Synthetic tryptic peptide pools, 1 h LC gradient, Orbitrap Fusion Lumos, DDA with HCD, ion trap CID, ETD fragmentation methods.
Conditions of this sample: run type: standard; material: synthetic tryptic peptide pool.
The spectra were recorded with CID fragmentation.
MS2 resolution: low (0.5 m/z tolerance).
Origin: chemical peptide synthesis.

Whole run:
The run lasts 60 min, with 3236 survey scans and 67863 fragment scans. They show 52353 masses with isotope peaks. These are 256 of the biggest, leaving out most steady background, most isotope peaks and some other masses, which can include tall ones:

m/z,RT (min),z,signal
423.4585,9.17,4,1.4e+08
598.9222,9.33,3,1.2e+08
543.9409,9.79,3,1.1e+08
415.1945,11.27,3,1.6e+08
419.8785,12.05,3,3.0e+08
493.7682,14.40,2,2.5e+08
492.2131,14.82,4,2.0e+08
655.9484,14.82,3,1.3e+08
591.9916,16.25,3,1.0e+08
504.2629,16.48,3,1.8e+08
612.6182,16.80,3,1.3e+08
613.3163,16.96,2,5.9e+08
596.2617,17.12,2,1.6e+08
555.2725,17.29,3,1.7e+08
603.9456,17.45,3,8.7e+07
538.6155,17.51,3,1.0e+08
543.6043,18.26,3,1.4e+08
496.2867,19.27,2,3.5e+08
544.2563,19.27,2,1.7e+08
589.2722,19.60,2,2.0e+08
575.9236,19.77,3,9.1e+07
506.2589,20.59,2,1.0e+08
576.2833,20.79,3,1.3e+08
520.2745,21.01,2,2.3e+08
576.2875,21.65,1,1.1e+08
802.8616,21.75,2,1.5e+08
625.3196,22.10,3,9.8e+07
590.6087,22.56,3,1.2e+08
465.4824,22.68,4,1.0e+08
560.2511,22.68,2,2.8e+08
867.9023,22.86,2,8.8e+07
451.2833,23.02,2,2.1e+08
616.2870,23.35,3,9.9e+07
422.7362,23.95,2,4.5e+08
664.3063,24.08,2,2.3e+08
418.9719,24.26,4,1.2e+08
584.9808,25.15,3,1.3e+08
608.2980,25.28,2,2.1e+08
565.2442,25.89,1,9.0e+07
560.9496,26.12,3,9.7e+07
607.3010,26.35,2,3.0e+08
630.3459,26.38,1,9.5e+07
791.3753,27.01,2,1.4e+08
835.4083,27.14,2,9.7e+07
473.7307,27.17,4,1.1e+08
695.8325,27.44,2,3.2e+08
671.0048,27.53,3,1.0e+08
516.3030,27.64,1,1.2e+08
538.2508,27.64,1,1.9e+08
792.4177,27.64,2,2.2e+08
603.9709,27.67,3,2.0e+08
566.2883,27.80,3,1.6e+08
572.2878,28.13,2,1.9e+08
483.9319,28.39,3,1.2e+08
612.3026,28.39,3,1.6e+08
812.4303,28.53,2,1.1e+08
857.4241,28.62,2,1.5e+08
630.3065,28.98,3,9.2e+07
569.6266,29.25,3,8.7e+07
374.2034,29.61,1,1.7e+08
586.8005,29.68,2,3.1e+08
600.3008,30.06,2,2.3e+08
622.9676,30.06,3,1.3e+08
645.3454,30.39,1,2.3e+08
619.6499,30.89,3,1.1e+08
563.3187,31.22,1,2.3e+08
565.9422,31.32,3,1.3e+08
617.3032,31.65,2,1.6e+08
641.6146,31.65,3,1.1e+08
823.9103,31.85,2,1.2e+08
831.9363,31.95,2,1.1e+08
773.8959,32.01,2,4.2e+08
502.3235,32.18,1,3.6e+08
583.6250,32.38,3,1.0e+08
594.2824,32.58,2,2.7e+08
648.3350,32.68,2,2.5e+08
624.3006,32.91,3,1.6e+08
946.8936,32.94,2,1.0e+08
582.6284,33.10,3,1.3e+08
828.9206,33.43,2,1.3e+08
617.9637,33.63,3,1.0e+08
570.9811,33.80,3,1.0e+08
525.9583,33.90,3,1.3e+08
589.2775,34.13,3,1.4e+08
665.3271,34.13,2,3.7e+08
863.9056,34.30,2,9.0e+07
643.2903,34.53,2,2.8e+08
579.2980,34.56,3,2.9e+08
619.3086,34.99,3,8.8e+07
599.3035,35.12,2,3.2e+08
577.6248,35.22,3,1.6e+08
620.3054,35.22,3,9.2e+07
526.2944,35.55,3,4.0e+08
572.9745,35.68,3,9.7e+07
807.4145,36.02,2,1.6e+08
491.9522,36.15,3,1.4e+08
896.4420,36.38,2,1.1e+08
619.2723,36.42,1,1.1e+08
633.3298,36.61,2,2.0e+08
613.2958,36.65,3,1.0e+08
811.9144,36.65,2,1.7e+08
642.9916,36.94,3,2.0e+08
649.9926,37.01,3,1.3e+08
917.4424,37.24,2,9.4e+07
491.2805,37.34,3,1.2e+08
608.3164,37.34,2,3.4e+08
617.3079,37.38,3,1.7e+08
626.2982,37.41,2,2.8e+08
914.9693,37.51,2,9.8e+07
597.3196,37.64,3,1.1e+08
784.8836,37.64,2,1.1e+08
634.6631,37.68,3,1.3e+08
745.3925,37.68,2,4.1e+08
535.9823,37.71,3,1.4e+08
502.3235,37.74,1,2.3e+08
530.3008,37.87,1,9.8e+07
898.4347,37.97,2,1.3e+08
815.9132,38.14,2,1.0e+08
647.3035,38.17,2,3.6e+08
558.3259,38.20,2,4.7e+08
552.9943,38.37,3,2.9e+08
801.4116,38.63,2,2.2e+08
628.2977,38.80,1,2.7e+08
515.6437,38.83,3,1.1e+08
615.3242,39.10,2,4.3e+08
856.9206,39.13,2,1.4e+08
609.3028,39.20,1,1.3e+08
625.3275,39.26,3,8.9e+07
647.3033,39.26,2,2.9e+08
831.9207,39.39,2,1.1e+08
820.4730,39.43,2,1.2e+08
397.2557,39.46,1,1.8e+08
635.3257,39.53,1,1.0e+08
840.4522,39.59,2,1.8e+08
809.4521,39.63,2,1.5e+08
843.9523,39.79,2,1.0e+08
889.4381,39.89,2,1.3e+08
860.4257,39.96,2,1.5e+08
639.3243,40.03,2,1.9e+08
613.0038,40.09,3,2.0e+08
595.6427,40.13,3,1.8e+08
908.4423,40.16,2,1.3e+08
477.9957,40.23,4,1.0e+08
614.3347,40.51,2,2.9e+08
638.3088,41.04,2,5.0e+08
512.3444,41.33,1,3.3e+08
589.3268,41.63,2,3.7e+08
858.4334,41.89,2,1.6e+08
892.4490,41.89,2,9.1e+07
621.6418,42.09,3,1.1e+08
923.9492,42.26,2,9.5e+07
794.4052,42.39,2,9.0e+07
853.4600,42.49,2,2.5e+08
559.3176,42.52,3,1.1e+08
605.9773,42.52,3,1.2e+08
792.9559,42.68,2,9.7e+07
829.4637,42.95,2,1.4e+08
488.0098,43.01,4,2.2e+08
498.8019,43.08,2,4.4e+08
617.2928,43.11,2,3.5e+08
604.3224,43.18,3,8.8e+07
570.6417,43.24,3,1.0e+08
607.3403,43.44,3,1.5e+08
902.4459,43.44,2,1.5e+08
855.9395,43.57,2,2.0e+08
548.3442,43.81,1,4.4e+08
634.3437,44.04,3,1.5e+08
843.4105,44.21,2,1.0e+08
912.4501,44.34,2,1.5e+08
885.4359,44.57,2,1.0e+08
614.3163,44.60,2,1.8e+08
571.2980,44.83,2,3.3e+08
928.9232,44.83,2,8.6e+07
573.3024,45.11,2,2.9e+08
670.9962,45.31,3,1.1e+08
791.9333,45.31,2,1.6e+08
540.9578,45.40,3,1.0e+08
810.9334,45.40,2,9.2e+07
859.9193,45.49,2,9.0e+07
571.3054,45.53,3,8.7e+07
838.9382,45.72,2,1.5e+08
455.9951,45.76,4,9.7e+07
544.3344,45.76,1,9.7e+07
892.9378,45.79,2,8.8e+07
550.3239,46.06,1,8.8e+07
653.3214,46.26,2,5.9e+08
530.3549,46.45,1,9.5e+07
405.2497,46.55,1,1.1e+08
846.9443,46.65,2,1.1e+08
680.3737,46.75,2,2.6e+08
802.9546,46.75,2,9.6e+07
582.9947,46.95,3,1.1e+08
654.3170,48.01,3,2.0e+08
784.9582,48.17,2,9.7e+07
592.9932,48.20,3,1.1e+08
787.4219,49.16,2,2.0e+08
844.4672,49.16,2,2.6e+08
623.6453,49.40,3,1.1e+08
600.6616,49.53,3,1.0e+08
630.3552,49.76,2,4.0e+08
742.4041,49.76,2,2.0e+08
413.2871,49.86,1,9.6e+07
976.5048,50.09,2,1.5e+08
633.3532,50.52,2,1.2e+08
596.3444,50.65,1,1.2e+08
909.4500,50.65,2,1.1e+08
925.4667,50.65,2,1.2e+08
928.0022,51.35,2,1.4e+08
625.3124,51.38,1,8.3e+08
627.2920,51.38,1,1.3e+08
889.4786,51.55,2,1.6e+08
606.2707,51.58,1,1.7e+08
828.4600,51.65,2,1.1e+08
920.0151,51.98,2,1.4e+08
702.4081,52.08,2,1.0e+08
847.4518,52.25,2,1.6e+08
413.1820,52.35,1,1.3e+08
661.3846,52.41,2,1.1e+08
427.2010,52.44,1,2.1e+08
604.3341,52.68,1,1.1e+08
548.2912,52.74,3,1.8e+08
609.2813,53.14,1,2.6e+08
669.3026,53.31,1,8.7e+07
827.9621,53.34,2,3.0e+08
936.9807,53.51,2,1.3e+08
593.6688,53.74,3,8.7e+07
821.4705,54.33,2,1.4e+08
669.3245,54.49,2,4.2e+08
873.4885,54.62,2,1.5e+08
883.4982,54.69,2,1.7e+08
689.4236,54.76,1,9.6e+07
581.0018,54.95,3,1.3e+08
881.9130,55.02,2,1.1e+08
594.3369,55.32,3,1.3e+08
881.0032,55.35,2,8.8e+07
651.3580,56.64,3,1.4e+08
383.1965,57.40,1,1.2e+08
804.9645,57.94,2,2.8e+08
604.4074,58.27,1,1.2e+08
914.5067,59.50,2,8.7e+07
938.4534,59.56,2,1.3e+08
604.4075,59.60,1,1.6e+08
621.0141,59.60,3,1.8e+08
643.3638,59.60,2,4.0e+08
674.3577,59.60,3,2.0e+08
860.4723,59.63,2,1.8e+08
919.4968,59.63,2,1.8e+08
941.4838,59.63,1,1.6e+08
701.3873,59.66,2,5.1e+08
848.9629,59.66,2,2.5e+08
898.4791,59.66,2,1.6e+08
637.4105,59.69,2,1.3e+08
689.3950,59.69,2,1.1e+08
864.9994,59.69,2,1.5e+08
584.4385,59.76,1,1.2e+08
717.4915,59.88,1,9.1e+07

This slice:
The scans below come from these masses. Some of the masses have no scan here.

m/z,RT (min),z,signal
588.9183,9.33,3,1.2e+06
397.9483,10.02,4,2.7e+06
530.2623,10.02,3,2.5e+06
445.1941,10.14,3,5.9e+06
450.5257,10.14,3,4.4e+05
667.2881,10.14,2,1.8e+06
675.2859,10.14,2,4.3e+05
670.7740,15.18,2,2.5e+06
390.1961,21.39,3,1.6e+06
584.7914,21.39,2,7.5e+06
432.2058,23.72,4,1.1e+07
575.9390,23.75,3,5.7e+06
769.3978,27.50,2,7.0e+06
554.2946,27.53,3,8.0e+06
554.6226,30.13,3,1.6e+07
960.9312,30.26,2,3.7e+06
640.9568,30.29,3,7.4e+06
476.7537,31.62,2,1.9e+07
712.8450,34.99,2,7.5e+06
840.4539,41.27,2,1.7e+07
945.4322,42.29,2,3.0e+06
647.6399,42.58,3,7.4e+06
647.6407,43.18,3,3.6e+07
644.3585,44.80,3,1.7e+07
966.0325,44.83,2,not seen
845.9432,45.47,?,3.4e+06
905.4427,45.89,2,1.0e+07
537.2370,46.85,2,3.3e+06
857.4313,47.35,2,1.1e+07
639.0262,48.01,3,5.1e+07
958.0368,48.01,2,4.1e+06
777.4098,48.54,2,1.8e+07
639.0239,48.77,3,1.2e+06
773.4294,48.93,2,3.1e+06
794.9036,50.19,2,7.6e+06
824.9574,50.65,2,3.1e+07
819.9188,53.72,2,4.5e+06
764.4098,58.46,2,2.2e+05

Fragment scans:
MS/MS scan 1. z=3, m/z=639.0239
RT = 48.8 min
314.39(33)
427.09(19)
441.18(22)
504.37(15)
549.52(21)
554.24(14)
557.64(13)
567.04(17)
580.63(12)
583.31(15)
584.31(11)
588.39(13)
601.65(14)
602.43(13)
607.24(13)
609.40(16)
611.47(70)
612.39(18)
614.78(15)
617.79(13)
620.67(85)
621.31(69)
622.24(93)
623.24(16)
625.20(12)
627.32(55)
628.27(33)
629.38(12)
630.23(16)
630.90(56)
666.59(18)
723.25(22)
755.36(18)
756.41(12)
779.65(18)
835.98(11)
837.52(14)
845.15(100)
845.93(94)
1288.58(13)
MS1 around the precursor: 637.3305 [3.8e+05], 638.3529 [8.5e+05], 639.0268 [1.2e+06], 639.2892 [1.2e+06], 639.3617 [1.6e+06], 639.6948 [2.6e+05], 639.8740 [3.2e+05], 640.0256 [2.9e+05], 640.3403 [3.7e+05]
Possible peptides:
1. IIMILYHLYGAPIQNR | 90%
Fragment assignments: y5^2+ at 314.39 | y15^3+ at 601.65 | b10^2+ or y5-18 at 609.40 | y5 at 627.32 | y11^2+ at 666.59 | y12^2+ at 723.25 | y7 at 755.36 | y13^2+ at 779.65 | y14^2+ at 845.15 | b11 at 1288.58

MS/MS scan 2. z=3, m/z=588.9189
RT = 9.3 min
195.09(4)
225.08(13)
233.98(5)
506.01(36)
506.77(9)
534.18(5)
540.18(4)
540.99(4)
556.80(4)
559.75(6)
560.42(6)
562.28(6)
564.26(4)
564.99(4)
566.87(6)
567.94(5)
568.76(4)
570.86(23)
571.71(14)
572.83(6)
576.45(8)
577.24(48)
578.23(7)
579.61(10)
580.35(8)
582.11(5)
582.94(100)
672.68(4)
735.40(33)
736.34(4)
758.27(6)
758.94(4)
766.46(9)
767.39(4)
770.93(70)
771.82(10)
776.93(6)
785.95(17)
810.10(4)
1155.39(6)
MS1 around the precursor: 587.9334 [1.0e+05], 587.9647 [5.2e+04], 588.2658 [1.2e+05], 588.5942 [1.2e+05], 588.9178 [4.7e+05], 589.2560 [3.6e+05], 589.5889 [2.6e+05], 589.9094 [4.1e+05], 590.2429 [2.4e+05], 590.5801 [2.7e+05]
Possible peptides:
1. THGGEKPYEC(cam)NQC(cam)GK | 90%
Fragment assignments: b10^2+ at 580.35 | p-18^3+ at 582.94 | y12^2+ at 735.40 | y6 at 766.46 | y6 isotope at 767.39 | b14^2+ at 810.10 | y9 at 1155.39

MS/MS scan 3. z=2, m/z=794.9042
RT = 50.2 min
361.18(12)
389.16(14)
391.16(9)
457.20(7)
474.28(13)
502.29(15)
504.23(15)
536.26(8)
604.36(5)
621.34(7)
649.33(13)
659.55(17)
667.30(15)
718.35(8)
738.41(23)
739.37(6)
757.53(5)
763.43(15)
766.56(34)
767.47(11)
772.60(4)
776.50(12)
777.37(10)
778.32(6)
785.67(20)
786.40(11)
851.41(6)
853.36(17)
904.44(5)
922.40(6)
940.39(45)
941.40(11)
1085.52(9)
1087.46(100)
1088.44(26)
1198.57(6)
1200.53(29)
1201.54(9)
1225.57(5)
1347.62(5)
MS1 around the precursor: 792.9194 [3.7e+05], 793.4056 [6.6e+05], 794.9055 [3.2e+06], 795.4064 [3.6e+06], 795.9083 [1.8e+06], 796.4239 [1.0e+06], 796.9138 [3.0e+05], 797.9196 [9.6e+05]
Possible peptides:
1. LGAFIFSDAYLTDR | 99%
Fragment assignments: a4 at 361.18 | b4 at 389.16 | y3 at 391.16 | a5 at 474.28 | b5 at 502.29 | y4 at 504.23 | a6 at 621.34 | b6 at 649.33 | y5 at 667.30 | b7-18 at 718.35 | y6 at 738.41 | y6 isotope at 739.37 | p-18^2+ at 785.67 | b8 at 851.41 | y7 at 853.36 | b9-18 at 904.44 | y8 at 940.39 | y8 isotope at 941.40 | b10 at 1085.52 | y9 at 1087.46 | y9 isotope at 1088.44 | b11 at 1198.57 | y10 at 1200.53 | y10 isotope at 1201.54 | y11 at 1347.62

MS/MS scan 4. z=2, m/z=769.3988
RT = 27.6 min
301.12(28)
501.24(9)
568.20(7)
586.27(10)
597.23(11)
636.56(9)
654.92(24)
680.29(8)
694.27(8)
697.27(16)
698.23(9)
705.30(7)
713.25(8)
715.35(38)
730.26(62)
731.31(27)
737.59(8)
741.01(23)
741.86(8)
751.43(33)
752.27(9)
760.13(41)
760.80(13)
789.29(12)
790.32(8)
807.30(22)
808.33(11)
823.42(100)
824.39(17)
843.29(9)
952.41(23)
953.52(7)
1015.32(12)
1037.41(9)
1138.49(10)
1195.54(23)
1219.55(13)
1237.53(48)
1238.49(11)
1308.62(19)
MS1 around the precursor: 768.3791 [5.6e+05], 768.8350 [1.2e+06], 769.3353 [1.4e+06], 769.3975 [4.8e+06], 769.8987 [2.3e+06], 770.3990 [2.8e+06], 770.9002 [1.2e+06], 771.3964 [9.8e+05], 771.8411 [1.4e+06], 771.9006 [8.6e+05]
Possible peptides:
1. TQLGGEEPPGASLPGK | 90%
Fragment assignments: y3 at 301.12 | y5 at 501.24 | b6-18 at 568.20 | b6 at 586.27 | y14^2+ at 654.92 | b7-18 at 697.27 | b7 at 715.35 | p-18^2+ at 760.13 | y9 at 823.42 | y9 isotope at 824.39 | y10 at 952.41 | y10 isotope at 953.52 | b11 at 1037.41 | y12 at 1138.49 | y13 at 1195.54 | b13-18 at 1219.55 | b13 at 1237.53 | b13 isotope at 1238.49 | y14 at 1308.62

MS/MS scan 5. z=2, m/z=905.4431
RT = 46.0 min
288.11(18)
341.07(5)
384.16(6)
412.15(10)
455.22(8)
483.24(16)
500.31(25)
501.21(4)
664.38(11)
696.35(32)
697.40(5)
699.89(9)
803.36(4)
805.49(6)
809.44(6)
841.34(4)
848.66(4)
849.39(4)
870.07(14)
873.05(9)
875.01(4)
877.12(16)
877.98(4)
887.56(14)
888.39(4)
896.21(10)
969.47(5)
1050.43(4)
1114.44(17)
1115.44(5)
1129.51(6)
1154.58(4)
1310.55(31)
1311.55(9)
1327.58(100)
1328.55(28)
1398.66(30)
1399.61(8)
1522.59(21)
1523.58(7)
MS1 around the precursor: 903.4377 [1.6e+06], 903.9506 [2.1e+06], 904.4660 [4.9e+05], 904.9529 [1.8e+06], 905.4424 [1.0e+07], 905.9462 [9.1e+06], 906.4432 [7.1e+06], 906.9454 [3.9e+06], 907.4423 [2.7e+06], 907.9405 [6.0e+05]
Possible peptides:
1. APGWAPTC(cam)C(cam)LPVPDLR | 99%
Fragment assignments: y2 at 288.11 | a4 at 384.16 | b4 at 412.15 | a5 at 455.22 | b5 or y4-17 at 483.24 | y4 at 500.31 | y4 isotope at 501.21 | y11^2+ at 664.38 | y6 at 696.35 | y6 isotope at 697.40 | y12^2+ at 699.89 | y7 at 809.44 | b8 at 841.34 | y15^2+ at 870.07 | p-18^2+ at 896.21 | y8 at 969.47 | b10 at 1114.44 | b10 isotope at 1115.44 | y9 at 1129.51 | b12 at 1310.55 | b12 isotope at 1311.55 | y11 at 1327.58 | y11 isotope at 1328.55 | y12 at 1398.66 | y12 isotope at 1399.61 | b14 at 1522.59 | b14 isotope at 1523.58

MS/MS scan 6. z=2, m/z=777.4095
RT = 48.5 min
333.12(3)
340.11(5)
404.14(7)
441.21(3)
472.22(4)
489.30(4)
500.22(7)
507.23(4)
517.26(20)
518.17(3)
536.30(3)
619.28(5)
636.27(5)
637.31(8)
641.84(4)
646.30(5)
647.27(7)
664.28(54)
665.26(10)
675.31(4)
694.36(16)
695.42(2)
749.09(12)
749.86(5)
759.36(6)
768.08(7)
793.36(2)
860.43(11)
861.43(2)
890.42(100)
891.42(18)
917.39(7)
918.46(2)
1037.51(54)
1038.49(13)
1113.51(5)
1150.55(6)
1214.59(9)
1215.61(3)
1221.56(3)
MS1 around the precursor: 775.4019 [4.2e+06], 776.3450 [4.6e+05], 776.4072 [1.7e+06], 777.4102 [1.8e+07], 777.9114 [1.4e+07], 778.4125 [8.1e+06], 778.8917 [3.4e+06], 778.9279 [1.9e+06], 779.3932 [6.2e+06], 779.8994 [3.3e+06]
Possible peptides:
1. GFQALFPVGPVTPSH | 99%
Fragment assignments: b3 at 333.12 | y3 at 340.11 | b4 at 404.14 | y4 at 441.21 | a5 at 489.30 | b5-17 at 500.22 | b5 at 517.26 | b5 isotope at 518.17 | y6-18 at 619.28 | a6 at 636.27 | y6 at 637.31 | b6-18 at 646.30 | b6-17 at 647.27 | b6 at 664.28 | b6 isotope at 665.26 | y13^2+ at 675.31 | y7 at 694.36 | y7 isotope at 695.42 | y14^2+ at 749.09 | y8 at 793.36 | b8 at 860.43 | b8 isotope at 861.43 | y9 at 890.42 | y9 isotope at 891.42 | b9 at 917.39 | b9 isotope at 918.46 | y10 at 1037.51 | y10 isotope at 1038.49 | b11 at 1113.51 | y11 at 1150.55 | b12 at 1214.59 | b12 isotope at 1215.61 | y12 at 1221.56

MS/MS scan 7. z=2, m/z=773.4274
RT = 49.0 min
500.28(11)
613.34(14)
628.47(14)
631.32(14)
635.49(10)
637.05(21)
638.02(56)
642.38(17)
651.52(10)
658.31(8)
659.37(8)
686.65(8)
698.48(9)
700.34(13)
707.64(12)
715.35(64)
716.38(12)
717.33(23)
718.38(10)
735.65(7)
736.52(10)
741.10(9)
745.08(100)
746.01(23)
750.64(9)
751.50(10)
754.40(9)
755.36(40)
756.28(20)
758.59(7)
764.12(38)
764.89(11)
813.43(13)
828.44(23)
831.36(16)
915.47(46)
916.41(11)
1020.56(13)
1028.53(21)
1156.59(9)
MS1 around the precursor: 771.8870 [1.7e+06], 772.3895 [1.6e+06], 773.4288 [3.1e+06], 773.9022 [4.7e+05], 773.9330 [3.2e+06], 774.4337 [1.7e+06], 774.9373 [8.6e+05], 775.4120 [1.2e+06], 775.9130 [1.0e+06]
Possible peptides:
1. EFLQLSLPTQLEK | 99%
Fragment assignments: b4-18 or y4-17 at 500.28 | b5-18 at 613.34 | b5 at 631.32 | y11^2+ at 635.49 | b6-18 at 700.34 | y6 at 715.35 | y6 isotope at 716.38 | p-18^2+ at 764.12 | b7-18 at 813.43 | y7 at 828.44 | b7 at 831.36 | y8 at 915.47 | y8 isotope at 916.41 | y9 at 1028.53 | y10 at 1156.59

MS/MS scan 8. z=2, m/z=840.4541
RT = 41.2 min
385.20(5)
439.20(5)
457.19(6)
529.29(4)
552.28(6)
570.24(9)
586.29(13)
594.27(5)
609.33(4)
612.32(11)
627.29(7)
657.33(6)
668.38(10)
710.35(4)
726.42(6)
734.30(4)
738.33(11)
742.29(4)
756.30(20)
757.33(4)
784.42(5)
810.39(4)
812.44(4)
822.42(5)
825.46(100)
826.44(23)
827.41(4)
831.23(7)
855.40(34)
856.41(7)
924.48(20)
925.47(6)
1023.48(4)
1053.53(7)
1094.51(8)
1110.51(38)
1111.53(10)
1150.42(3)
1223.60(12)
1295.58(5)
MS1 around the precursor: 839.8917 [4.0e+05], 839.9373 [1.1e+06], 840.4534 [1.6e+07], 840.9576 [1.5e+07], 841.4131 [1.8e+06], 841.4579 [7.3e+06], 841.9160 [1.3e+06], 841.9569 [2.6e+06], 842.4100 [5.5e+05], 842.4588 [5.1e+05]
Possible peptides:
1. EVEVLGEVPAAGGSPLR | 99%
Fragment assignments: y3 at 385.20 | b4-18 at 439.20 | b4 at 457.19 | y5 at 529.29 | b5-18 at 552.28 | b5 at 570.24 | y6 at 586.29 | b6-18 at 609.33 | y13^2+ at 612.32 | b6 at 627.29 | y7 at 657.33 | y8-18 at 710.35 | y15^2+ at 726.42 | b7-18 at 738.33 | b7 at 756.30 | b7 isotope at 757.33 | y9 at 825.46 | y9 isotope at 826.44 | b8 at 855.40 | b8 isotope at 856.41 | y10 at 924.48 | y10 isotope at 925.47 | b10 at 1023.48 | y11 at 1053.53 | b11 at 1094.51 | y12 at 1110.51 | y12 isotope at 1111.53 | y13 at 1223.60 | b14 at 1295.58

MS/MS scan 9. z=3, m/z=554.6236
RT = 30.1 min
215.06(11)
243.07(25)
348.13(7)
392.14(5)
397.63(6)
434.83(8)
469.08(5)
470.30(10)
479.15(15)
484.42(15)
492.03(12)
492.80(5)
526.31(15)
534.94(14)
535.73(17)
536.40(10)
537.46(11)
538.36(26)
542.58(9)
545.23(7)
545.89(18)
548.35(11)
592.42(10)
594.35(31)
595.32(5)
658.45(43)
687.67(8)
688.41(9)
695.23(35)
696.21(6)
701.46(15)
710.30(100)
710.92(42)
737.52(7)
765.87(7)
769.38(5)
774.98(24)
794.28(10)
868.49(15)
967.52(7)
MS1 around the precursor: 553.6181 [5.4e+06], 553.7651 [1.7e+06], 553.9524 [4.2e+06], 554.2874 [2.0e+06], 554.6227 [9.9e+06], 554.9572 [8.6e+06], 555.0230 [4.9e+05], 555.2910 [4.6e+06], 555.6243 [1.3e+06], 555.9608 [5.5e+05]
Possible peptides:
1. IEN(deam)GKLIVVTDSC(cam)GR | 90%
Fragment assignments: a2 or y2-17 at 215.06 | b2 at 243.07 | y6^2+ at 348.13 | y3 at 392.14 | y7^2+ at 397.63 | b8^2+ at 434.83 | y4 at 479.15 | b9^2+ at 484.42 | b10^2+ at 534.94 | b11^2+ at 592.42 | y5 at 594.35 | y5 isotope at 595.32 | y6 at 695.23 | y6 isotope at 696.21 | y13-18^2+ at 701.46 | y13^2+ at 710.30 | y14-18^2+ at 765.87 | b7 at 769.38 | y14^2+ at 774.98 | y7 at 794.28 | b8 at 868.49 | b9 at 967.52

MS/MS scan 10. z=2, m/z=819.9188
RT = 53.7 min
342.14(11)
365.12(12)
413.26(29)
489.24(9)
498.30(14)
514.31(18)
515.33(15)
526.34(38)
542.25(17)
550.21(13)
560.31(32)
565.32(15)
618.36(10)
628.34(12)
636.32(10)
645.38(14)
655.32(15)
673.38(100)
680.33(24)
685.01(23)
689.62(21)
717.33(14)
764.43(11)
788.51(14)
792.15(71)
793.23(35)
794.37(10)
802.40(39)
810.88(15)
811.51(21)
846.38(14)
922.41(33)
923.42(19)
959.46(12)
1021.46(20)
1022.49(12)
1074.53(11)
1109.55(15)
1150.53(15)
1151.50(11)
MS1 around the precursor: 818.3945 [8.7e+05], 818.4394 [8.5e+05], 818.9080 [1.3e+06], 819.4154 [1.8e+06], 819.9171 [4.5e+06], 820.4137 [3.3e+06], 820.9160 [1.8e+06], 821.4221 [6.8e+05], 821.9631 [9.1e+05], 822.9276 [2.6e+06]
Possible peptides: none found

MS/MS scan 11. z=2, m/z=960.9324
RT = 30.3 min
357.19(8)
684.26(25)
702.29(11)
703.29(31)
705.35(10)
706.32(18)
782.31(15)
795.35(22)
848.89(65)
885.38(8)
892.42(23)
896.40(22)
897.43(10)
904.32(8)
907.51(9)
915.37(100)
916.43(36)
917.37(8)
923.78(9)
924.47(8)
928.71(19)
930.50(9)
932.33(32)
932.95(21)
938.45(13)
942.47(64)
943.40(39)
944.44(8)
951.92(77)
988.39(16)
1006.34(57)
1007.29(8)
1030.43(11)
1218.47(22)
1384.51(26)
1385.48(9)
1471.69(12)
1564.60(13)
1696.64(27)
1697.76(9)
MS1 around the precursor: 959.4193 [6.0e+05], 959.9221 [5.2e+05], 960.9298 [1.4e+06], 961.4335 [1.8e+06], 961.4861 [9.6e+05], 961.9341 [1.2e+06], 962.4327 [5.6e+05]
Possible peptides:
1. HSPQSPQEDPDC(cam)WPLK | 99%
Fragment assignments: y3 at 357.19 | y5 at 703.29 | y14^2+ at 848.89 | y15^2+ at 892.42 | y7 at 915.37 | y7 isotope at 916.43 | p-18^2+ at 951.92 | b9-18 at 988.39 | b9 at 1006.34 | b9 isotope at 1007.29 | y8 at 1030.43 | b11 at 1218.47 | y11 at 1384.51 | y11 isotope at 1385.48 | y12 at 1471.69 | b13 at 1564.60 | y14 at 1696.64 | y14 isotope at 1697.76

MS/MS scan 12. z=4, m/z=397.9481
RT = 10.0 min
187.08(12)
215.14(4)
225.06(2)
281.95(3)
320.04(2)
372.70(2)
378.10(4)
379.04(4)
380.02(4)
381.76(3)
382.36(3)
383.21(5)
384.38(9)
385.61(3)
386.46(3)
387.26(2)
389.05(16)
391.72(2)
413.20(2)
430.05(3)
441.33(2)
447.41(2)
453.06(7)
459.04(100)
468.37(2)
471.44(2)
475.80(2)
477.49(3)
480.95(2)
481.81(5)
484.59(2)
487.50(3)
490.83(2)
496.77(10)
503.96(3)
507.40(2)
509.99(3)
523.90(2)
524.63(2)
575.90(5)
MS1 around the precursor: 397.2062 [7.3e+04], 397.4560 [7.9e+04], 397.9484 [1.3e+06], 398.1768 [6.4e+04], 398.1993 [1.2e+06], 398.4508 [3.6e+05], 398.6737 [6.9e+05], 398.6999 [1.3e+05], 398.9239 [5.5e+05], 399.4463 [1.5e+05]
Possible peptides:
1. TLSHHEETLQHEK | 99%
Fragment assignments: a2 at 187.08 | b2 at 215.14 | y9^3+ at 384.38 | y11^3+ at 459.04 | y12^3+ at 496.77 | y9^2+ at 575.90

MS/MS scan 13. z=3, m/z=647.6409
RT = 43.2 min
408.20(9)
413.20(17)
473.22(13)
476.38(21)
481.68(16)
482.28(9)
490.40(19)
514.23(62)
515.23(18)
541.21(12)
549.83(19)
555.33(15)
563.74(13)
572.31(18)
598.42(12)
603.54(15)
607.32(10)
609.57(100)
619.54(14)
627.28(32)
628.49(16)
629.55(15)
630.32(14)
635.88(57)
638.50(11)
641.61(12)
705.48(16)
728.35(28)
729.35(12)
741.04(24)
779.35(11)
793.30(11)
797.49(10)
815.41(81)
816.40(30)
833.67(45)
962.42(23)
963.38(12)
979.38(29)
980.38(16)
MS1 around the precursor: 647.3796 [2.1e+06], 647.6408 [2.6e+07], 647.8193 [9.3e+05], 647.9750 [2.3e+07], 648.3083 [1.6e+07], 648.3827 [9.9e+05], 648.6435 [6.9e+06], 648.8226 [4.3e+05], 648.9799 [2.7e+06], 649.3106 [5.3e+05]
Possible peptides:
1. DC(cam)GKAFNWFSTLTTHR | 99%
Fragment assignments: y7^2+ at 408.20 | y3 at 413.20 | b8^2+ at 490.40 | y4 at 514.23 | y4 isotope at 515.23 | b9^2+ at 563.74 | b10^2+ at 607.32 | y15^3+ at 609.57 | y5 at 627.28 | p-18^3+ at 641.61 | y11^2+ or b12-18^2+ at 705.48 | y6 at 728.35 | y6 isotope at 729.35 | y12^2+ at 741.04 | b7 at 793.30 | y7 at 815.41 | y7 isotope at 816.40 | y14^2+ at 833.67 | y8 at 962.42 | y8 isotope at 963.38 | b8 at 979.38 | b8 isotope at 980.38

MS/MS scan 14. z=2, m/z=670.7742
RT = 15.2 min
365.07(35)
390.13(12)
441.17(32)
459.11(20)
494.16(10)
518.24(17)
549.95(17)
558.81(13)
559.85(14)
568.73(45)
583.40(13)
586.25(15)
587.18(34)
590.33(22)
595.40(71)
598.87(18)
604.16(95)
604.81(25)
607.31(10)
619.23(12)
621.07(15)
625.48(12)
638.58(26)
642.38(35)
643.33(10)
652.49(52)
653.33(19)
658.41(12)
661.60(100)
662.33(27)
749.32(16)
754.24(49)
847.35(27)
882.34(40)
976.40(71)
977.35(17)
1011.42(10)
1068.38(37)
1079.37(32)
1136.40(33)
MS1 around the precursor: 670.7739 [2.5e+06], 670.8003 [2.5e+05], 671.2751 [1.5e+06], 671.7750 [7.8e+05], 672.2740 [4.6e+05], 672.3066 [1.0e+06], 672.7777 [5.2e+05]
Possible peptides:
1. GSGAGEKPYEC(cam)AD | 99%
Fragment assignments: y3 at 365.07 | b6-18 at 441.17 | b6 at 459.11 | y4 at 494.16 | b11^2+ at 568.73 | b7 at 587.18 | y11^2+ at 598.87 | y12^2+ at 642.38 | p-18^2+ at 661.60 | y6 at 754.24 | b9 at 847.35 | y7 at 882.34 | b10 at 976.40 | b10 isotope at 977.35 | y8 at 1011.42 | y9 at 1068.38 | b11 at 1136.40

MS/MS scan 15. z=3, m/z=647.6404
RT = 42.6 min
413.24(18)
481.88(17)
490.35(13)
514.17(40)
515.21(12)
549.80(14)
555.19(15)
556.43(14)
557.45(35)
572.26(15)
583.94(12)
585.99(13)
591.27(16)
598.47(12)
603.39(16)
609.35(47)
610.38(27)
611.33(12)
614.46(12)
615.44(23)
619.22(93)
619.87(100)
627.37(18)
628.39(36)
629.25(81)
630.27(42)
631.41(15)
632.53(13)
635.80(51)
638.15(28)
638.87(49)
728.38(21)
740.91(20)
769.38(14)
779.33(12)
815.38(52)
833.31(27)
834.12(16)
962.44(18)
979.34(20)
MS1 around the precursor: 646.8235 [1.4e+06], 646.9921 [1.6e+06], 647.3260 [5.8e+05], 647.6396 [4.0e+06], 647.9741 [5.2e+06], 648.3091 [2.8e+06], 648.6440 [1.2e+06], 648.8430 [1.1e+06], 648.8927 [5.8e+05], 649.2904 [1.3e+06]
The same precursor as scan 13. The peaks in common include scan 13's y4, y5, y6, y7, y8, y12^2+, y14^2+ and y15^3+.
Possible peptides:
1. DC(cam)GKAFNWFSTLTTHR | 99%
Fragment assignments: y3 at 413.24 | y8^2+ at 481.88 | b8^2+ at 490.35 | y4 at 514.17 | y4 isotope at 515.21 | y15^3+ at 609.35 | y5 at 627.37 | y6 at 728.38 | y12^2+ at 740.91 | y7 at 815.38 | y14^2+ at 833.31 | y8 at 962.44 | b8 at 979.34

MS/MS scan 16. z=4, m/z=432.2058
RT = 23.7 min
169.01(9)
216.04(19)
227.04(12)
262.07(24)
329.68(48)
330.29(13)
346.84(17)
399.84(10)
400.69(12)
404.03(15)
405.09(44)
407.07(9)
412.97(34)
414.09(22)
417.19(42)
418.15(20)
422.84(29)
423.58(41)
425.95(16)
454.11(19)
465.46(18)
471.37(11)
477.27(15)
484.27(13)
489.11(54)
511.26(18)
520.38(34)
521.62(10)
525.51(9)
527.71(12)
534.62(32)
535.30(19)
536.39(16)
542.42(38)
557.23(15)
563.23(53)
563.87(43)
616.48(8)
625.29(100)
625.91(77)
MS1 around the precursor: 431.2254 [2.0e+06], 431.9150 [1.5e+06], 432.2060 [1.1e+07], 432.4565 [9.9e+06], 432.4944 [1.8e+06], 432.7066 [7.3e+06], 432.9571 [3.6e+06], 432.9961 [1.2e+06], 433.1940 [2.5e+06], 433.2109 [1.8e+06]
Possible peptides:
1. C(cam)SQPLHEDTFGGHLK | 99%
Fragment assignments: y4 at 454.11 | b8^2+ at 484.27 | y5 at 511.26 | b9^2+ at 534.62

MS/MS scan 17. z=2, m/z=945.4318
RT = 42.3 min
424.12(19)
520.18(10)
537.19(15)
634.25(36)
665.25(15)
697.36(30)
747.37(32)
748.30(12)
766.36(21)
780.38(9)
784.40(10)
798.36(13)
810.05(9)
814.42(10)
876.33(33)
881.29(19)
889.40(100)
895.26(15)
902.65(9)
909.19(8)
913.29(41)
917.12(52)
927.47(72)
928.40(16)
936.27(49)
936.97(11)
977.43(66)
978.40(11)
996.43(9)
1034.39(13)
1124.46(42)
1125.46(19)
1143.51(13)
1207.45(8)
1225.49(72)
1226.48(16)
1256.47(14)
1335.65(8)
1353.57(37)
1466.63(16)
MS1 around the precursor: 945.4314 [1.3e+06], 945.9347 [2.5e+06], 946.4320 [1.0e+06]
Possible peptides:
1. MYELQTFTELNEESR | 99%
Fragment assignments: b3 at 424.12 | y4 at 520.18 | b4 at 537.19 | y5 at 634.25 | b5 at 665.25 | y6 at 747.37 | b6 at 766.36 | y13^2+ at 798.36 | y7 at 876.33 | b7-18 at 895.26 | b7 at 913.29 | p-18^2+ at 936.27 | y8 at 977.43 | y8 isotope at 978.40 | b8-18 at 996.43 | y9 at 1124.46 | b9 at 1143.51 | y10-18 at 1207.45 | y10 at 1225.49 | y10 isotope at 1226.48 | b10 at 1256.47 | y11-18 at 1335.65 | y11 at 1353.57 | y12 at 1466.63

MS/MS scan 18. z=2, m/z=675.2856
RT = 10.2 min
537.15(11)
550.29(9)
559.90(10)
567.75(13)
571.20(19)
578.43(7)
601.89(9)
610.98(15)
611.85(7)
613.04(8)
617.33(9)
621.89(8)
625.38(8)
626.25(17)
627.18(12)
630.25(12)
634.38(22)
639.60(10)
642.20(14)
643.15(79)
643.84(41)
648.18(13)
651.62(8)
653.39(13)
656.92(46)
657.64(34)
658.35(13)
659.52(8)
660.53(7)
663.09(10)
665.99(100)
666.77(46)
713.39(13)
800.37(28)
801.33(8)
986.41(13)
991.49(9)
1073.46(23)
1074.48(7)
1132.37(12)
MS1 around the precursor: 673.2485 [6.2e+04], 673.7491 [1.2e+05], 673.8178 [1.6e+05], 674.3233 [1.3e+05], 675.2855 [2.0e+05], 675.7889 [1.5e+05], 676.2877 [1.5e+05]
Possible peptides:
1. M(ox)ESGESAASHEAK | 99%
Fragment assignments: y11^2+ at 537.15 | b5 at 550.29 | y5 at 571.20 | y12^2+ at 601.89 | y6 at 642.20 | p-18^2+ at 665.99 | y7 at 713.39 | y8 at 800.37 | y8 isotope at 801.33 | y10 at 986.41 | y11 at 1073.46 | y11 isotope at 1074.48 | b11 at 1132.37

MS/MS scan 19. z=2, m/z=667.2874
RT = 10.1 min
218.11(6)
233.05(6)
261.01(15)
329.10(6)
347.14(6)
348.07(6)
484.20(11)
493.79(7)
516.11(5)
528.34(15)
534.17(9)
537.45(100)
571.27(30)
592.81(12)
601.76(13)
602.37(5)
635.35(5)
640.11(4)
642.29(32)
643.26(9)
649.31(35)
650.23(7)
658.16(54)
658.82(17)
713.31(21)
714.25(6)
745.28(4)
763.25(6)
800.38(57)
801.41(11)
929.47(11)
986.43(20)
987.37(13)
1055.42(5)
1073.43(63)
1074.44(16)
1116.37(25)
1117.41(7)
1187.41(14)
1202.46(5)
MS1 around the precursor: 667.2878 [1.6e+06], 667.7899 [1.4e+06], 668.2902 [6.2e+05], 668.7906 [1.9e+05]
Compared with scan 18, this peptide measures about 16.00 Da lighter. Recurring here: scan 18's y5, y6, y7, y8, y10, y11, y11^2+ and y12^2+. Shifted by that mass: that scan's b5 to 534.17, b11 to 1116.37.
Possible peptides:
1. MESGESAASHEAK | 99%
Fragment assignments: y2 at 218.11 | a2 at 233.05 | b2 at 261.01 | y3-18 at 329.10 | y3 at 347.14 | b3 at 348.07 | y4 at 484.20 | y10^2+ at 493.79 | b5-18 at 516.11 | y11-18^2+ at 528.34 | b5 at 534.17 | y11^2+ at 537.45 | y5 at 571.27 | y12-18^2+ at 592.81 | y12^2+ at 601.76 | y6 at 642.29 | y6 isotope at 643.26 | p-18^2+ at 658.16 | y7 at 713.31 | y7 isotope at 714.25 | b8-18 at 745.28 | b8 at 763.25 | y8 at 800.38 | y8 isotope at 801.41 | y9 at 929.47 | y10 at 986.43 | b10 at 987.37 | y11-18 at 1055.42 | y11 at 1073.43 | y11 isotope at 1074.44 | b11 at 1116.37 | b11 isotope at 1117.41 | b12 at 1187.41 | y12 at 1202.46

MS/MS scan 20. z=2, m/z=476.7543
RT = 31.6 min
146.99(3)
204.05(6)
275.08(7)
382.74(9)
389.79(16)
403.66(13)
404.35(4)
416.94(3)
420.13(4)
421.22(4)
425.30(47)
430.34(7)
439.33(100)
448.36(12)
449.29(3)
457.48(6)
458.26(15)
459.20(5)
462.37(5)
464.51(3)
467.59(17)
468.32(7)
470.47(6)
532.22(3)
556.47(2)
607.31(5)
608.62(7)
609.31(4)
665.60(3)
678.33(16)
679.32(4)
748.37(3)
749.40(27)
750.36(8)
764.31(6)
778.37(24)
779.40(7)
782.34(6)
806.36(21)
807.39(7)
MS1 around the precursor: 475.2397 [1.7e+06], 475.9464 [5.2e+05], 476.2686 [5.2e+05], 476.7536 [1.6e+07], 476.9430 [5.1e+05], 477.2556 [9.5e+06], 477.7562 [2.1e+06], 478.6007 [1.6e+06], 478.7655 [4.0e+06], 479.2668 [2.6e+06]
Possible peptides:
1. VALHWAAGAG | 99%
Fragment assignments: y2 at 146.99 | y3 at 204.05 | y4 at 275.08 | b8^2+ at 403.66 | b4 at 421.22 | b9^2+ at 439.33 | p-18^2+ at 467.59 | y6 at 532.22 | b5 at 607.31 | b6 at 678.33 | b6 isotope at 679.32 | b7 at 749.40 | b7 isotope at 750.36 | y8-18 at 764.31 | a8 at 778.37 | y8 at 782.34 | b8 at 806.36 | b8 isotope at 807.39

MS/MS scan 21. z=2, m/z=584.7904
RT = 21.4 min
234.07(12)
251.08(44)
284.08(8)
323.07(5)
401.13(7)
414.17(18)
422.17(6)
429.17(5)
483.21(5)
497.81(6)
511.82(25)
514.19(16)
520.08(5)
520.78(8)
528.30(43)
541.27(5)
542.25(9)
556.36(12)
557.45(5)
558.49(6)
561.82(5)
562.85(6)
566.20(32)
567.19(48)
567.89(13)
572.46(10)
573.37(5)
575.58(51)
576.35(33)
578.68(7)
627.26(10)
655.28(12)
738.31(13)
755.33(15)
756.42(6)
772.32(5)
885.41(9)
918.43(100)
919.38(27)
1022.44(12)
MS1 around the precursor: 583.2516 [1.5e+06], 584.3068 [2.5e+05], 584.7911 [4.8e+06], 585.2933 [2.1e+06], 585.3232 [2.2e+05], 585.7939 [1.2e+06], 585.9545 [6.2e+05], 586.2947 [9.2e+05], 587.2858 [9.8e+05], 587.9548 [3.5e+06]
Possible peptides:
1. LHYQLTEHQ | 99%
Fragment assignments: b2-17 at 234.07 | b2 at 251.08 | y2 at 284.08 | b3 at 414.17 | b8^2+ at 511.82 | y4 at 514.19 | y8^2+ at 528.30 | b4 at 542.25 | p-18^2+ at 575.58 | y5 at 627.26 | b5 at 655.28 | b6-18 or y6-17 at 738.31 | y6 at 755.33 | b7 at 885.41 | y7 at 918.43 | y7 isotope at 919.38 | b8 at 1022.44

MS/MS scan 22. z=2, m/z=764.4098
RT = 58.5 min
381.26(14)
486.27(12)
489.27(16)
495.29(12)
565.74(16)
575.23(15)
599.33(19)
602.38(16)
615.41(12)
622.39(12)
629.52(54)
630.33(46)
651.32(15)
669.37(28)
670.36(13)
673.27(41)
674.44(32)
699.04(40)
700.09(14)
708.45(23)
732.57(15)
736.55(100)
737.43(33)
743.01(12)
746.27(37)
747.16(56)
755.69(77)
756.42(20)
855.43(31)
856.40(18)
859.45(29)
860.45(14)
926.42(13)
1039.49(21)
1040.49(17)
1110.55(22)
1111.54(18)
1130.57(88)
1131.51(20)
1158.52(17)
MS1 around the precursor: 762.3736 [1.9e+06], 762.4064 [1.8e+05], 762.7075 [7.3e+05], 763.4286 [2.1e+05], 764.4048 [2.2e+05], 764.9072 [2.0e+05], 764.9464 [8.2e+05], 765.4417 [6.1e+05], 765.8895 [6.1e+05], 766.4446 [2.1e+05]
Possible peptides:
1. EQGAVALWALAGQTL | 90%
Fragment assignments: y5 at 489.27 | y6 at 602.38 | b7-18 at 651.32 | b7 at 669.37 | b7 isotope at 670.36 | y7 at 673.27 | p-18^2+ at 755.69 | b8 at 855.43 | b8 isotope at 856.40 | y8 at 859.45 | y8 isotope at 860.45 | b9 at 926.42 | b10 at 1039.49 | b10 isotope at 1040.49 | b11 at 1110.55 | b11 isotope at 1111.54

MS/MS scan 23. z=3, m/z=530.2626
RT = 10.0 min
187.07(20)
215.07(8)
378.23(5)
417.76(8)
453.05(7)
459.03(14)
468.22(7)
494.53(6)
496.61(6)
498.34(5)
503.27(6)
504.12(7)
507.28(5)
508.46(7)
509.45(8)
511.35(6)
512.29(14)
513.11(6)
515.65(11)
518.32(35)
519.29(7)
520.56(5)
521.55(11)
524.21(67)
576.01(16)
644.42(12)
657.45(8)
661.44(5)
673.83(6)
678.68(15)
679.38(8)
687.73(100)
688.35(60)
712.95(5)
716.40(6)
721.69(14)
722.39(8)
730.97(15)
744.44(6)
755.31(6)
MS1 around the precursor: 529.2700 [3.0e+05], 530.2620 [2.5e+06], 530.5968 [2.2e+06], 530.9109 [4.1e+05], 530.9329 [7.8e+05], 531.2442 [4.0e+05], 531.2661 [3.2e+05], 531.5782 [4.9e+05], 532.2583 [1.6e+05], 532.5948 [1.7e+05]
Possible peptides:
1. TLSHHEETLQHEK | 99%
Fragment assignments: a2 at 187.07 | b2 at 215.07 | b7^2+ at 417.76 | y11^3+ or b8-18^2+ at 459.03 | b8^2+ at 468.22 | y8^2+ at 507.28 | b9-18^2+ at 515.65 | y9^2+ at 576.01 | y10^2+ at 644.42 | b11^2+ at 657.45 | y11^2+ at 687.73 | b12^2+ at 721.69 | y12^2+ at 744.44 | y6 at 755.31

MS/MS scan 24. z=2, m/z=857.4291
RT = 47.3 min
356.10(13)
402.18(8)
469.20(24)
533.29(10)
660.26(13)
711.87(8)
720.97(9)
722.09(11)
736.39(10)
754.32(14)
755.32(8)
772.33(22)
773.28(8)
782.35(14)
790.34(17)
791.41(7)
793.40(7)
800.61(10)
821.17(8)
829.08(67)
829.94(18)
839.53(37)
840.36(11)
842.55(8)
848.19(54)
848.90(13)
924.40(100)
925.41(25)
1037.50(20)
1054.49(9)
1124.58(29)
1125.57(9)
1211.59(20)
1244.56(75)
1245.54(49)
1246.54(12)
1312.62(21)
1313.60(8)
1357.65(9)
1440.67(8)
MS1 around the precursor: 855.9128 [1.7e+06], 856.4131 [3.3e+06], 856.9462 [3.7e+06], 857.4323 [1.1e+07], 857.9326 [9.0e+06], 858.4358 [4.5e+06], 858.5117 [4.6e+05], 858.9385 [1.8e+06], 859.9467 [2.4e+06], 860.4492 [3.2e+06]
Possible peptides:
1. C(cam)LQTSSLPFFSVEAK | 99%
Fragment assignments: b3 at 402.18 | y5 at 533.29 | b6-17 at 660.26 | y13-18^2+ at 711.87 | y13^2+ at 720.97 | b7-18 at 772.33 | b7 at 790.34 | b7 isotope at 791.41 | p-18^2+ at 848.19 | y8 at 924.40 | y8 isotope at 925.41 | y9 at 1037.50 | y10 at 1124.58 | y10 isotope at 1125.57 | y11 at 1211.59 | y12 at 1312.62 | y12 isotope at 1313.60 | y13 at 1440.67

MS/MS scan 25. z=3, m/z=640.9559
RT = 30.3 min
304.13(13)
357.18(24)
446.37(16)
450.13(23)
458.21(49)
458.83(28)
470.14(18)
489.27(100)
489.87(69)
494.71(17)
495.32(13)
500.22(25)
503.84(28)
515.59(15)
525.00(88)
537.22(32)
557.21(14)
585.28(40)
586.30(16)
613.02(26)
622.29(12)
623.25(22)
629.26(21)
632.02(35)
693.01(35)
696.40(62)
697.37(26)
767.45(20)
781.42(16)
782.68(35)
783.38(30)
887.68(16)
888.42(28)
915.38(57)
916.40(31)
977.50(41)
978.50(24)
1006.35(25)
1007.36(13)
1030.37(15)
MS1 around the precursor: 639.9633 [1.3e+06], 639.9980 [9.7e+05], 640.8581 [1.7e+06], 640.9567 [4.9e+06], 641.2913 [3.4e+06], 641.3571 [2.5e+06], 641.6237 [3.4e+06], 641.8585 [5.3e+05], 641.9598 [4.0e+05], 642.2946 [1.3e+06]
Same neutral mass as scan 11, at another charge and at about the same time. The peaks in common include that scan's b9, y3, y7 and y8.
Possible peptides:
1. HSPQSPQEDPDC(cam)WPLK | 90%
Fragment assignments: b3-18 at 304.13 | y3 at 357.18 | b8^2+ at 446.37 | b4 at 450.13 | y7^2+ at 458.21 | b9-18^2+ at 494.71 | b9^2+ at 503.84 | y8^2+ at 515.59 | b5 at 537.22 | y11^2+ at 693.01 | b13^2+ at 782.68 | b15^2+ at 887.68 | y7 at 915.38 | y7 isotope at 916.40 | b9 at 1006.35 | b9 isotope at 1007.36 | y8 at 1030.37

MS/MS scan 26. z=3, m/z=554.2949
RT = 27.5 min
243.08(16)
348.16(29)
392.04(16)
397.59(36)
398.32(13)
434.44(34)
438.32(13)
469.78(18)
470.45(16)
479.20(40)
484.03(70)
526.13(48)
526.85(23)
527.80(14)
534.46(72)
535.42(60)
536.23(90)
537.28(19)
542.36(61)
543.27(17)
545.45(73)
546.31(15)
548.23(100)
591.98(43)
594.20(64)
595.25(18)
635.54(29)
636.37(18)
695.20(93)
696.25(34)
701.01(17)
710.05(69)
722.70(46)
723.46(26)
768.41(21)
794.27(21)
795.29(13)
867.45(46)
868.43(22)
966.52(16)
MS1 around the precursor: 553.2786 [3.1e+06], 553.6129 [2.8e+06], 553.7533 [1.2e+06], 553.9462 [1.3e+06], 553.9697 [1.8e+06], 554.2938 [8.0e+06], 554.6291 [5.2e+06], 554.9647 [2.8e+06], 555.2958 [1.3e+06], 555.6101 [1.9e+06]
Compared with scan 9, the neutral mass is about 0.99 Da lighter. Shared peaks include that scan's y3, y4, y5, y6, y6^2+, y7, y7^2+ and y13^2+.
Possible peptides:
1. IENGKLIVVTDSC(cam)GR | 99%
Fragment assignments: b2 at 243.08 | y6^2+ at 348.16 | y3 at 392.04 | y7^2+ at 397.59 | b8^2+ at 434.44 | y8-18^2+ at 438.32 | y4 at 479.20 | b9^2+ at 484.03 | b10^2+ at 534.46 | b5 at 542.36 | b5 isotope at 543.27 | p-18^3+ at 548.23 | b11^2+ at 591.98 | y5 at 594.20 | y5 isotope at 595.25 | b12^2+ at 635.54 | y6 at 695.20 | y6 isotope at 696.25 | y13-18^2+ at 701.01 | y13^2+ at 710.05 | b7 at 768.41 | y7 at 794.27 | y7 isotope at 795.29 | b8 at 867.45 | b8 isotope at 868.43 | b9 at 966.52

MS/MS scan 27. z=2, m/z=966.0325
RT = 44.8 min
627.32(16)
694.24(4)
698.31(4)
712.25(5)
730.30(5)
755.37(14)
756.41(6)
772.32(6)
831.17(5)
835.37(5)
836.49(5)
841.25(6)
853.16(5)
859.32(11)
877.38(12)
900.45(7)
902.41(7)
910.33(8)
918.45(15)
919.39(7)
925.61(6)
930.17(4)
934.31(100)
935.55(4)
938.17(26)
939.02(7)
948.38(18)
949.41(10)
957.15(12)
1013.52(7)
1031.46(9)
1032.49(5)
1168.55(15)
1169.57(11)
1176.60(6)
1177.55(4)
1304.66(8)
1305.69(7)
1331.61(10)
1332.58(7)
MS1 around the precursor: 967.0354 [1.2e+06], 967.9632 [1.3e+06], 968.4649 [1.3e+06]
Against scan 1, this peptide measures about 16.00 Da heavier. The peaks in common include scan 1's y5 and y7. Moved by the same mass: scan 1's b11 to 1304.66.
Possible peptides:
1. IIM(ox)ILYHLYGAPIQNR | 99%
Fragment assignments: y5 at 627.32 | y6 at 698.31 | y7 at 755.37 | y7 isotope at 756.41 | y8 at 918.45 | y8 isotope at 919.39 | p-18^2+ at 957.15 | b8 at 1013.52 | y9 at 1031.46 | y9 isotope at 1032.49 | y10 at 1168.55 | y10 isotope at 1169.57 | b9 at 1176.60 | b9 isotope at 1177.55 | b11 at 1304.66 | b11 isotope at 1305.69 | y11 at 1331.61 | y11 isotope at 1332.58

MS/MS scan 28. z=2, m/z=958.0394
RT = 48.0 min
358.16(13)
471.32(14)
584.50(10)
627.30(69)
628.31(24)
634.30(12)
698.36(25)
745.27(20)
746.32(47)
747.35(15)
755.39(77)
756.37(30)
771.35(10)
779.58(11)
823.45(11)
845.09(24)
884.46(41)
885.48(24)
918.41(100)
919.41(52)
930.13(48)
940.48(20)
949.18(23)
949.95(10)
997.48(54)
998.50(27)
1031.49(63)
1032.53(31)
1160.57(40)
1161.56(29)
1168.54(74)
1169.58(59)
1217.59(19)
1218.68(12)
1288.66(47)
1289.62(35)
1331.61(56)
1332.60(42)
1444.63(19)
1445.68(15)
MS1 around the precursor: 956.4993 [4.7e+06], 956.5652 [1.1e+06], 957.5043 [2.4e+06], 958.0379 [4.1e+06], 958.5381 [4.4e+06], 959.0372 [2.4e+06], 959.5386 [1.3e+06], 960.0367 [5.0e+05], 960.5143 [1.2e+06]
The same neutral mass as scan 1, at another charge. Shared peaks include that scan's b11, y5, y7, y13^2+ and y14^2+.
Possible peptides:
1. IIMILYHLYGAPIQNR | 99%
Fragment assignments: b3 at 358.16 | b4 at 471.32 | b5 or y10^2+ at 584.50 | y5 at 627.30 | y5 isotope at 628.31 | y6 at 698.36 | b6 at 747.35 | y7 at 755.39 | y7 isotope at 756.37 | y13^2+ at 779.58 | y14^2+ at 845.09 | b7 at 884.46 | b7 isotope at 885.48 | y8 at 918.41 | y8 isotope at 919.41 | p-18^2+ at 949.18 | b8 at 997.48 | b8 isotope at 998.50 | y9 at 1031.49 | y9 isotope at 1032.53 | b9 at 1160.57 | b9 isotope at 1161.56 | y10 at 1168.54 | y10 isotope at 1169.58 | b10 at 1217.59 | b10 isotope at 1218.68 | b11 at 1288.66 | b11 isotope at 1289.62 | y11 at 1331.61 | y11 isotope at 1332.60 | y12 at 1444.63 | y12 isotope at 1445.68

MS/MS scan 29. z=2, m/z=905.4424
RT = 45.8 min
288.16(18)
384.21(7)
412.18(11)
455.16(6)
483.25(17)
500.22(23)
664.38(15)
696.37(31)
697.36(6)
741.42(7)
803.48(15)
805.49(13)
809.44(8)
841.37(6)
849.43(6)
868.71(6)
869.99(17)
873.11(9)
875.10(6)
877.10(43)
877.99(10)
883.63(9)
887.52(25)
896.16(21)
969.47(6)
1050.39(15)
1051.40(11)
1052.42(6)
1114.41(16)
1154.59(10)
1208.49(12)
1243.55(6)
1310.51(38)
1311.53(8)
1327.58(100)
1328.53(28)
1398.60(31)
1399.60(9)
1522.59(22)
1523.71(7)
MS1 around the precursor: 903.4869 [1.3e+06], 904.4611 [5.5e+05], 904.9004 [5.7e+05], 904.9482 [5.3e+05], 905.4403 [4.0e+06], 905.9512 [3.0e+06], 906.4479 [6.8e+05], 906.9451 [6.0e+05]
The same precursor as scan 5 and at about the same time. Shared peaks include that scan's y4, y6, y7, y8, y11, y11^2+, y12 and y15^2+.
Possible peptides:
1. APGWAPTC(cam)C(cam)LPVPDLR | 99%
Fragment assignments: y2 at 288.16 | a4 at 384.21 | b4 at 412.18 | a5 at 455.16 | b5 or y4-17 at 483.25 | y4 at 500.22 | y11^2+ at 664.38 | y6 at 696.37 | y6 isotope at 697.36 | y7 at 809.44 | b8 at 841.37 | y15^2+ at 869.99 | p-18^2+ at 896.16 | y8 at 969.47 | b10 at 1114.41 | b12 at 1310.51 | b12 isotope at 1311.53 | y11 at 1327.58 | y11 isotope at 1328.53 | y12 at 1398.60 | y12 isotope at 1399.60 | b14 at 1522.59 | b14 isotope at 1523.71

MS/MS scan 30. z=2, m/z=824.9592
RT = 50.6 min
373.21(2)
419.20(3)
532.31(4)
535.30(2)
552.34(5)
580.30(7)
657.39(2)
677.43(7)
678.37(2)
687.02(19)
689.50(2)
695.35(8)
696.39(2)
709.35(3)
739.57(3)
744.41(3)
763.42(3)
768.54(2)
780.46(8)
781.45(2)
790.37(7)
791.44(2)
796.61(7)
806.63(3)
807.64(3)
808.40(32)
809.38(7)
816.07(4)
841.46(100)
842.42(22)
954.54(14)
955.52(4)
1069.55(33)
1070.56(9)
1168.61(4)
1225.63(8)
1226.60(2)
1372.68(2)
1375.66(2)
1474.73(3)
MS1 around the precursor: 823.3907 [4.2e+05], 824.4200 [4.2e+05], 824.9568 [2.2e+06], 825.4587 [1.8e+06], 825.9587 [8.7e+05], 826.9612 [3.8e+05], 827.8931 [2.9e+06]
Possible peptides:
1. LYFGVDLPSGNLVVR | 99%
Fragment assignments: y3 at 373.21 | y10^2+ at 535.30 | a5 at 552.34 | b5 at 580.30 | y6 at 657.39 | b6-18 at 677.43 | b6-18 isotope at 678.37 | y13^2+ at 687.02 | b6 at 695.35 | b6 isotope at 696.39 | y7 at 744.41 | y14^2+ at 768.54 | a7 at 780.46 | b7-18 at 790.37 | b7-18 isotope at 791.44 | b7 at 808.40 | b7 isotope at 809.38 | p-18^2+ at 816.07 | y8 at 841.46 | y8 isotope at 842.42 | y9 at 954.54 | y9 isotope at 955.52 | y10 at 1069.55 | y10 isotope at 1070.56 | y11 at 1168.61 | y12 at 1225.63 | y12 isotope at 1226.60 | y13 at 1372.68 | b13 at 1375.66 | b14 at 1474.73

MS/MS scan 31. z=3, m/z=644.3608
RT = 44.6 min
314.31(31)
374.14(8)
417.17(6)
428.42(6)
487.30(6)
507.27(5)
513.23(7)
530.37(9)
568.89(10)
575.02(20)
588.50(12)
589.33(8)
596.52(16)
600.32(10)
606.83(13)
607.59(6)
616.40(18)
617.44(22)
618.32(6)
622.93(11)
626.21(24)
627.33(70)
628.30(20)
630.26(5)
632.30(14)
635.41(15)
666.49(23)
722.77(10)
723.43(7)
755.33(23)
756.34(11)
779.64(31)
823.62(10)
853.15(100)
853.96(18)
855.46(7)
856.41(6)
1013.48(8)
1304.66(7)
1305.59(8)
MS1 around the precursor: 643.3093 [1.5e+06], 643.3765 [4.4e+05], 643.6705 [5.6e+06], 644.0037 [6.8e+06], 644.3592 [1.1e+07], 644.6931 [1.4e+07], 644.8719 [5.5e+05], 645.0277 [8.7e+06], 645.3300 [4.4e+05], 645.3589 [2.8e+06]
Same neutral mass as scan 27, at another charge and at about the same time. Shared peaks include scan 27's b8, b11, y5 and y7.
Possible peptides:
1. IIM(ox)ILYHLYGAPIQNR | 99%
Fragment assignments: y5^2+ at 314.31 | b3 at 374.14 | y3 at 417.17 | b4 at 487.30 | y4-17 at 513.23 | y4 at 530.37 | y14^3+ at 568.89 | b5 at 600.32 | y15^3+ at 606.83 | b10^2+ at 617.44 | y5 at 627.33 | y5 isotope at 628.30 | y11^2+ at 666.49 | y12^2+ at 722.77 | y7 at 755.33 | y7 isotope at 756.34 | y13^2+ at 779.64 | y14^2+ at 853.15 | b8 at 1013.48 | b11 at 1304.66

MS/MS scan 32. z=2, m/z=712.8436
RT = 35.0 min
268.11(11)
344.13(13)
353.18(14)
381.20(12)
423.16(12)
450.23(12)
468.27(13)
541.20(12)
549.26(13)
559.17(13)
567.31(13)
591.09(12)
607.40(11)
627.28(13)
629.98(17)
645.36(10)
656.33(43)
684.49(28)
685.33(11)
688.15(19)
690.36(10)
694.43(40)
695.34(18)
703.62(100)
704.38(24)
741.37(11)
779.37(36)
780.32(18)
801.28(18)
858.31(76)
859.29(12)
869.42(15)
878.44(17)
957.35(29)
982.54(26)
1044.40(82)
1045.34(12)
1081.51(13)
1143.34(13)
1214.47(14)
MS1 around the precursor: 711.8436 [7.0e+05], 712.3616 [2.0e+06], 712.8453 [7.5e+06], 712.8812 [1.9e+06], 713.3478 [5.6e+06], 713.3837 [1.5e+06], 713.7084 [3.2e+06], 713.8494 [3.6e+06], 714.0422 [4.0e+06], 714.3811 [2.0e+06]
Possible peptides:
1. LPAVSVGLEEC(cam)NH | 99%
Fragment assignments: a4 at 353.18 | b4 at 381.20 | b5-18 at 450.23 | b5 at 468.27 | y4-18 at 541.20 | b6-18 at 549.26 | y4 at 559.17 | b6 at 567.31 | y12^2+ at 656.33 | y5 at 688.15 | p-18^2+ at 703.62 | y6 at 801.28 | y7 at 858.31 | y7 isotope at 859.29 | y8 at 957.35 | y9 at 1044.40 | y9 isotope at 1045.34 | y10 at 1143.34 | y11 at 1214.47

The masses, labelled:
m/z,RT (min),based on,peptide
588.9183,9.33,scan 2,THGGEKPYEC(cam)NQC(cam)GK
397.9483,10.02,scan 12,TLSHHEETLQHEK
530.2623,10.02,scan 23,TLSHHEETLQHEK
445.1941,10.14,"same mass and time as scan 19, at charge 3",MESGESAASHEAK
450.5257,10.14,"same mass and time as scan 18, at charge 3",M(ox)ESGESAASHEAK
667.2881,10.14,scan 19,MESGESAASHEAK
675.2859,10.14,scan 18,M(ox)ESGESAASHEAK
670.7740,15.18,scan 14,GSGAGEKPYEC(cam)AD
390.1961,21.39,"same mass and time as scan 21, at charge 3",LHYQLTEHQ
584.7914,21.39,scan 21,LHYQLTEHQ
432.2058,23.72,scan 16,C(cam)SQPLHEDTFGGHLK
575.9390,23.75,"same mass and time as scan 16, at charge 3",C(cam)SQPLHEDTFGGHLK
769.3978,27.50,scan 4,TQLGGEEPPGASLPGK
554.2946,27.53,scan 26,IENGKLIVVTDSC(cam)GR
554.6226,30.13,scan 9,IEN(deam)GKLIVVTDSC(cam)GR
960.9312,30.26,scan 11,HSPQSPQEDPDC(cam)WPLK
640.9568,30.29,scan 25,HSPQSPQEDPDC(cam)WPLK
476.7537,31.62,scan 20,VALHWAAGAG
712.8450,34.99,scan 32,LPAVSVGLEEC(cam)NH
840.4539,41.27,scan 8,EVEVLGEVPAAGGSPLR
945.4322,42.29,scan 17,MYELQTFTELNEESR
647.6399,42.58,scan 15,DC(cam)GKAFNWFSTLTTHR
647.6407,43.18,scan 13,DC(cam)GKAFNWFSTLTTHR
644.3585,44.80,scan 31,IIM(ox)ILYHLYGAPIQNR
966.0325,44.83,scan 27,IIM(ox)ILYHLYGAPIQNR
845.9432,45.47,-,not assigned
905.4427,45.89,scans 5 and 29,APGWAPTC(cam)C(cam)LPVPDLR
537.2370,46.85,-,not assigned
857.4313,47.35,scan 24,C(cam)LQTSSLPFFSVEAK
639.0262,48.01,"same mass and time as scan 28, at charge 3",IIMILYHLYGAPIQNR
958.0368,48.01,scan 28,IIMILYHLYGAPIQNR
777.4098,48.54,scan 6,GFQALFPVGPVTPSH
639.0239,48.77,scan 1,IIMILYHLYGAPIQNR
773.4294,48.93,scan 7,EFLQLSLPTQLEK
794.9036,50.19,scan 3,LGAFIFSDAYLTDR
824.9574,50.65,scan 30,LYFGVDLPSGNLVVR
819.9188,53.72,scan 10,not assigned
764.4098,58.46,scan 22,EQGAVALWALAGQTL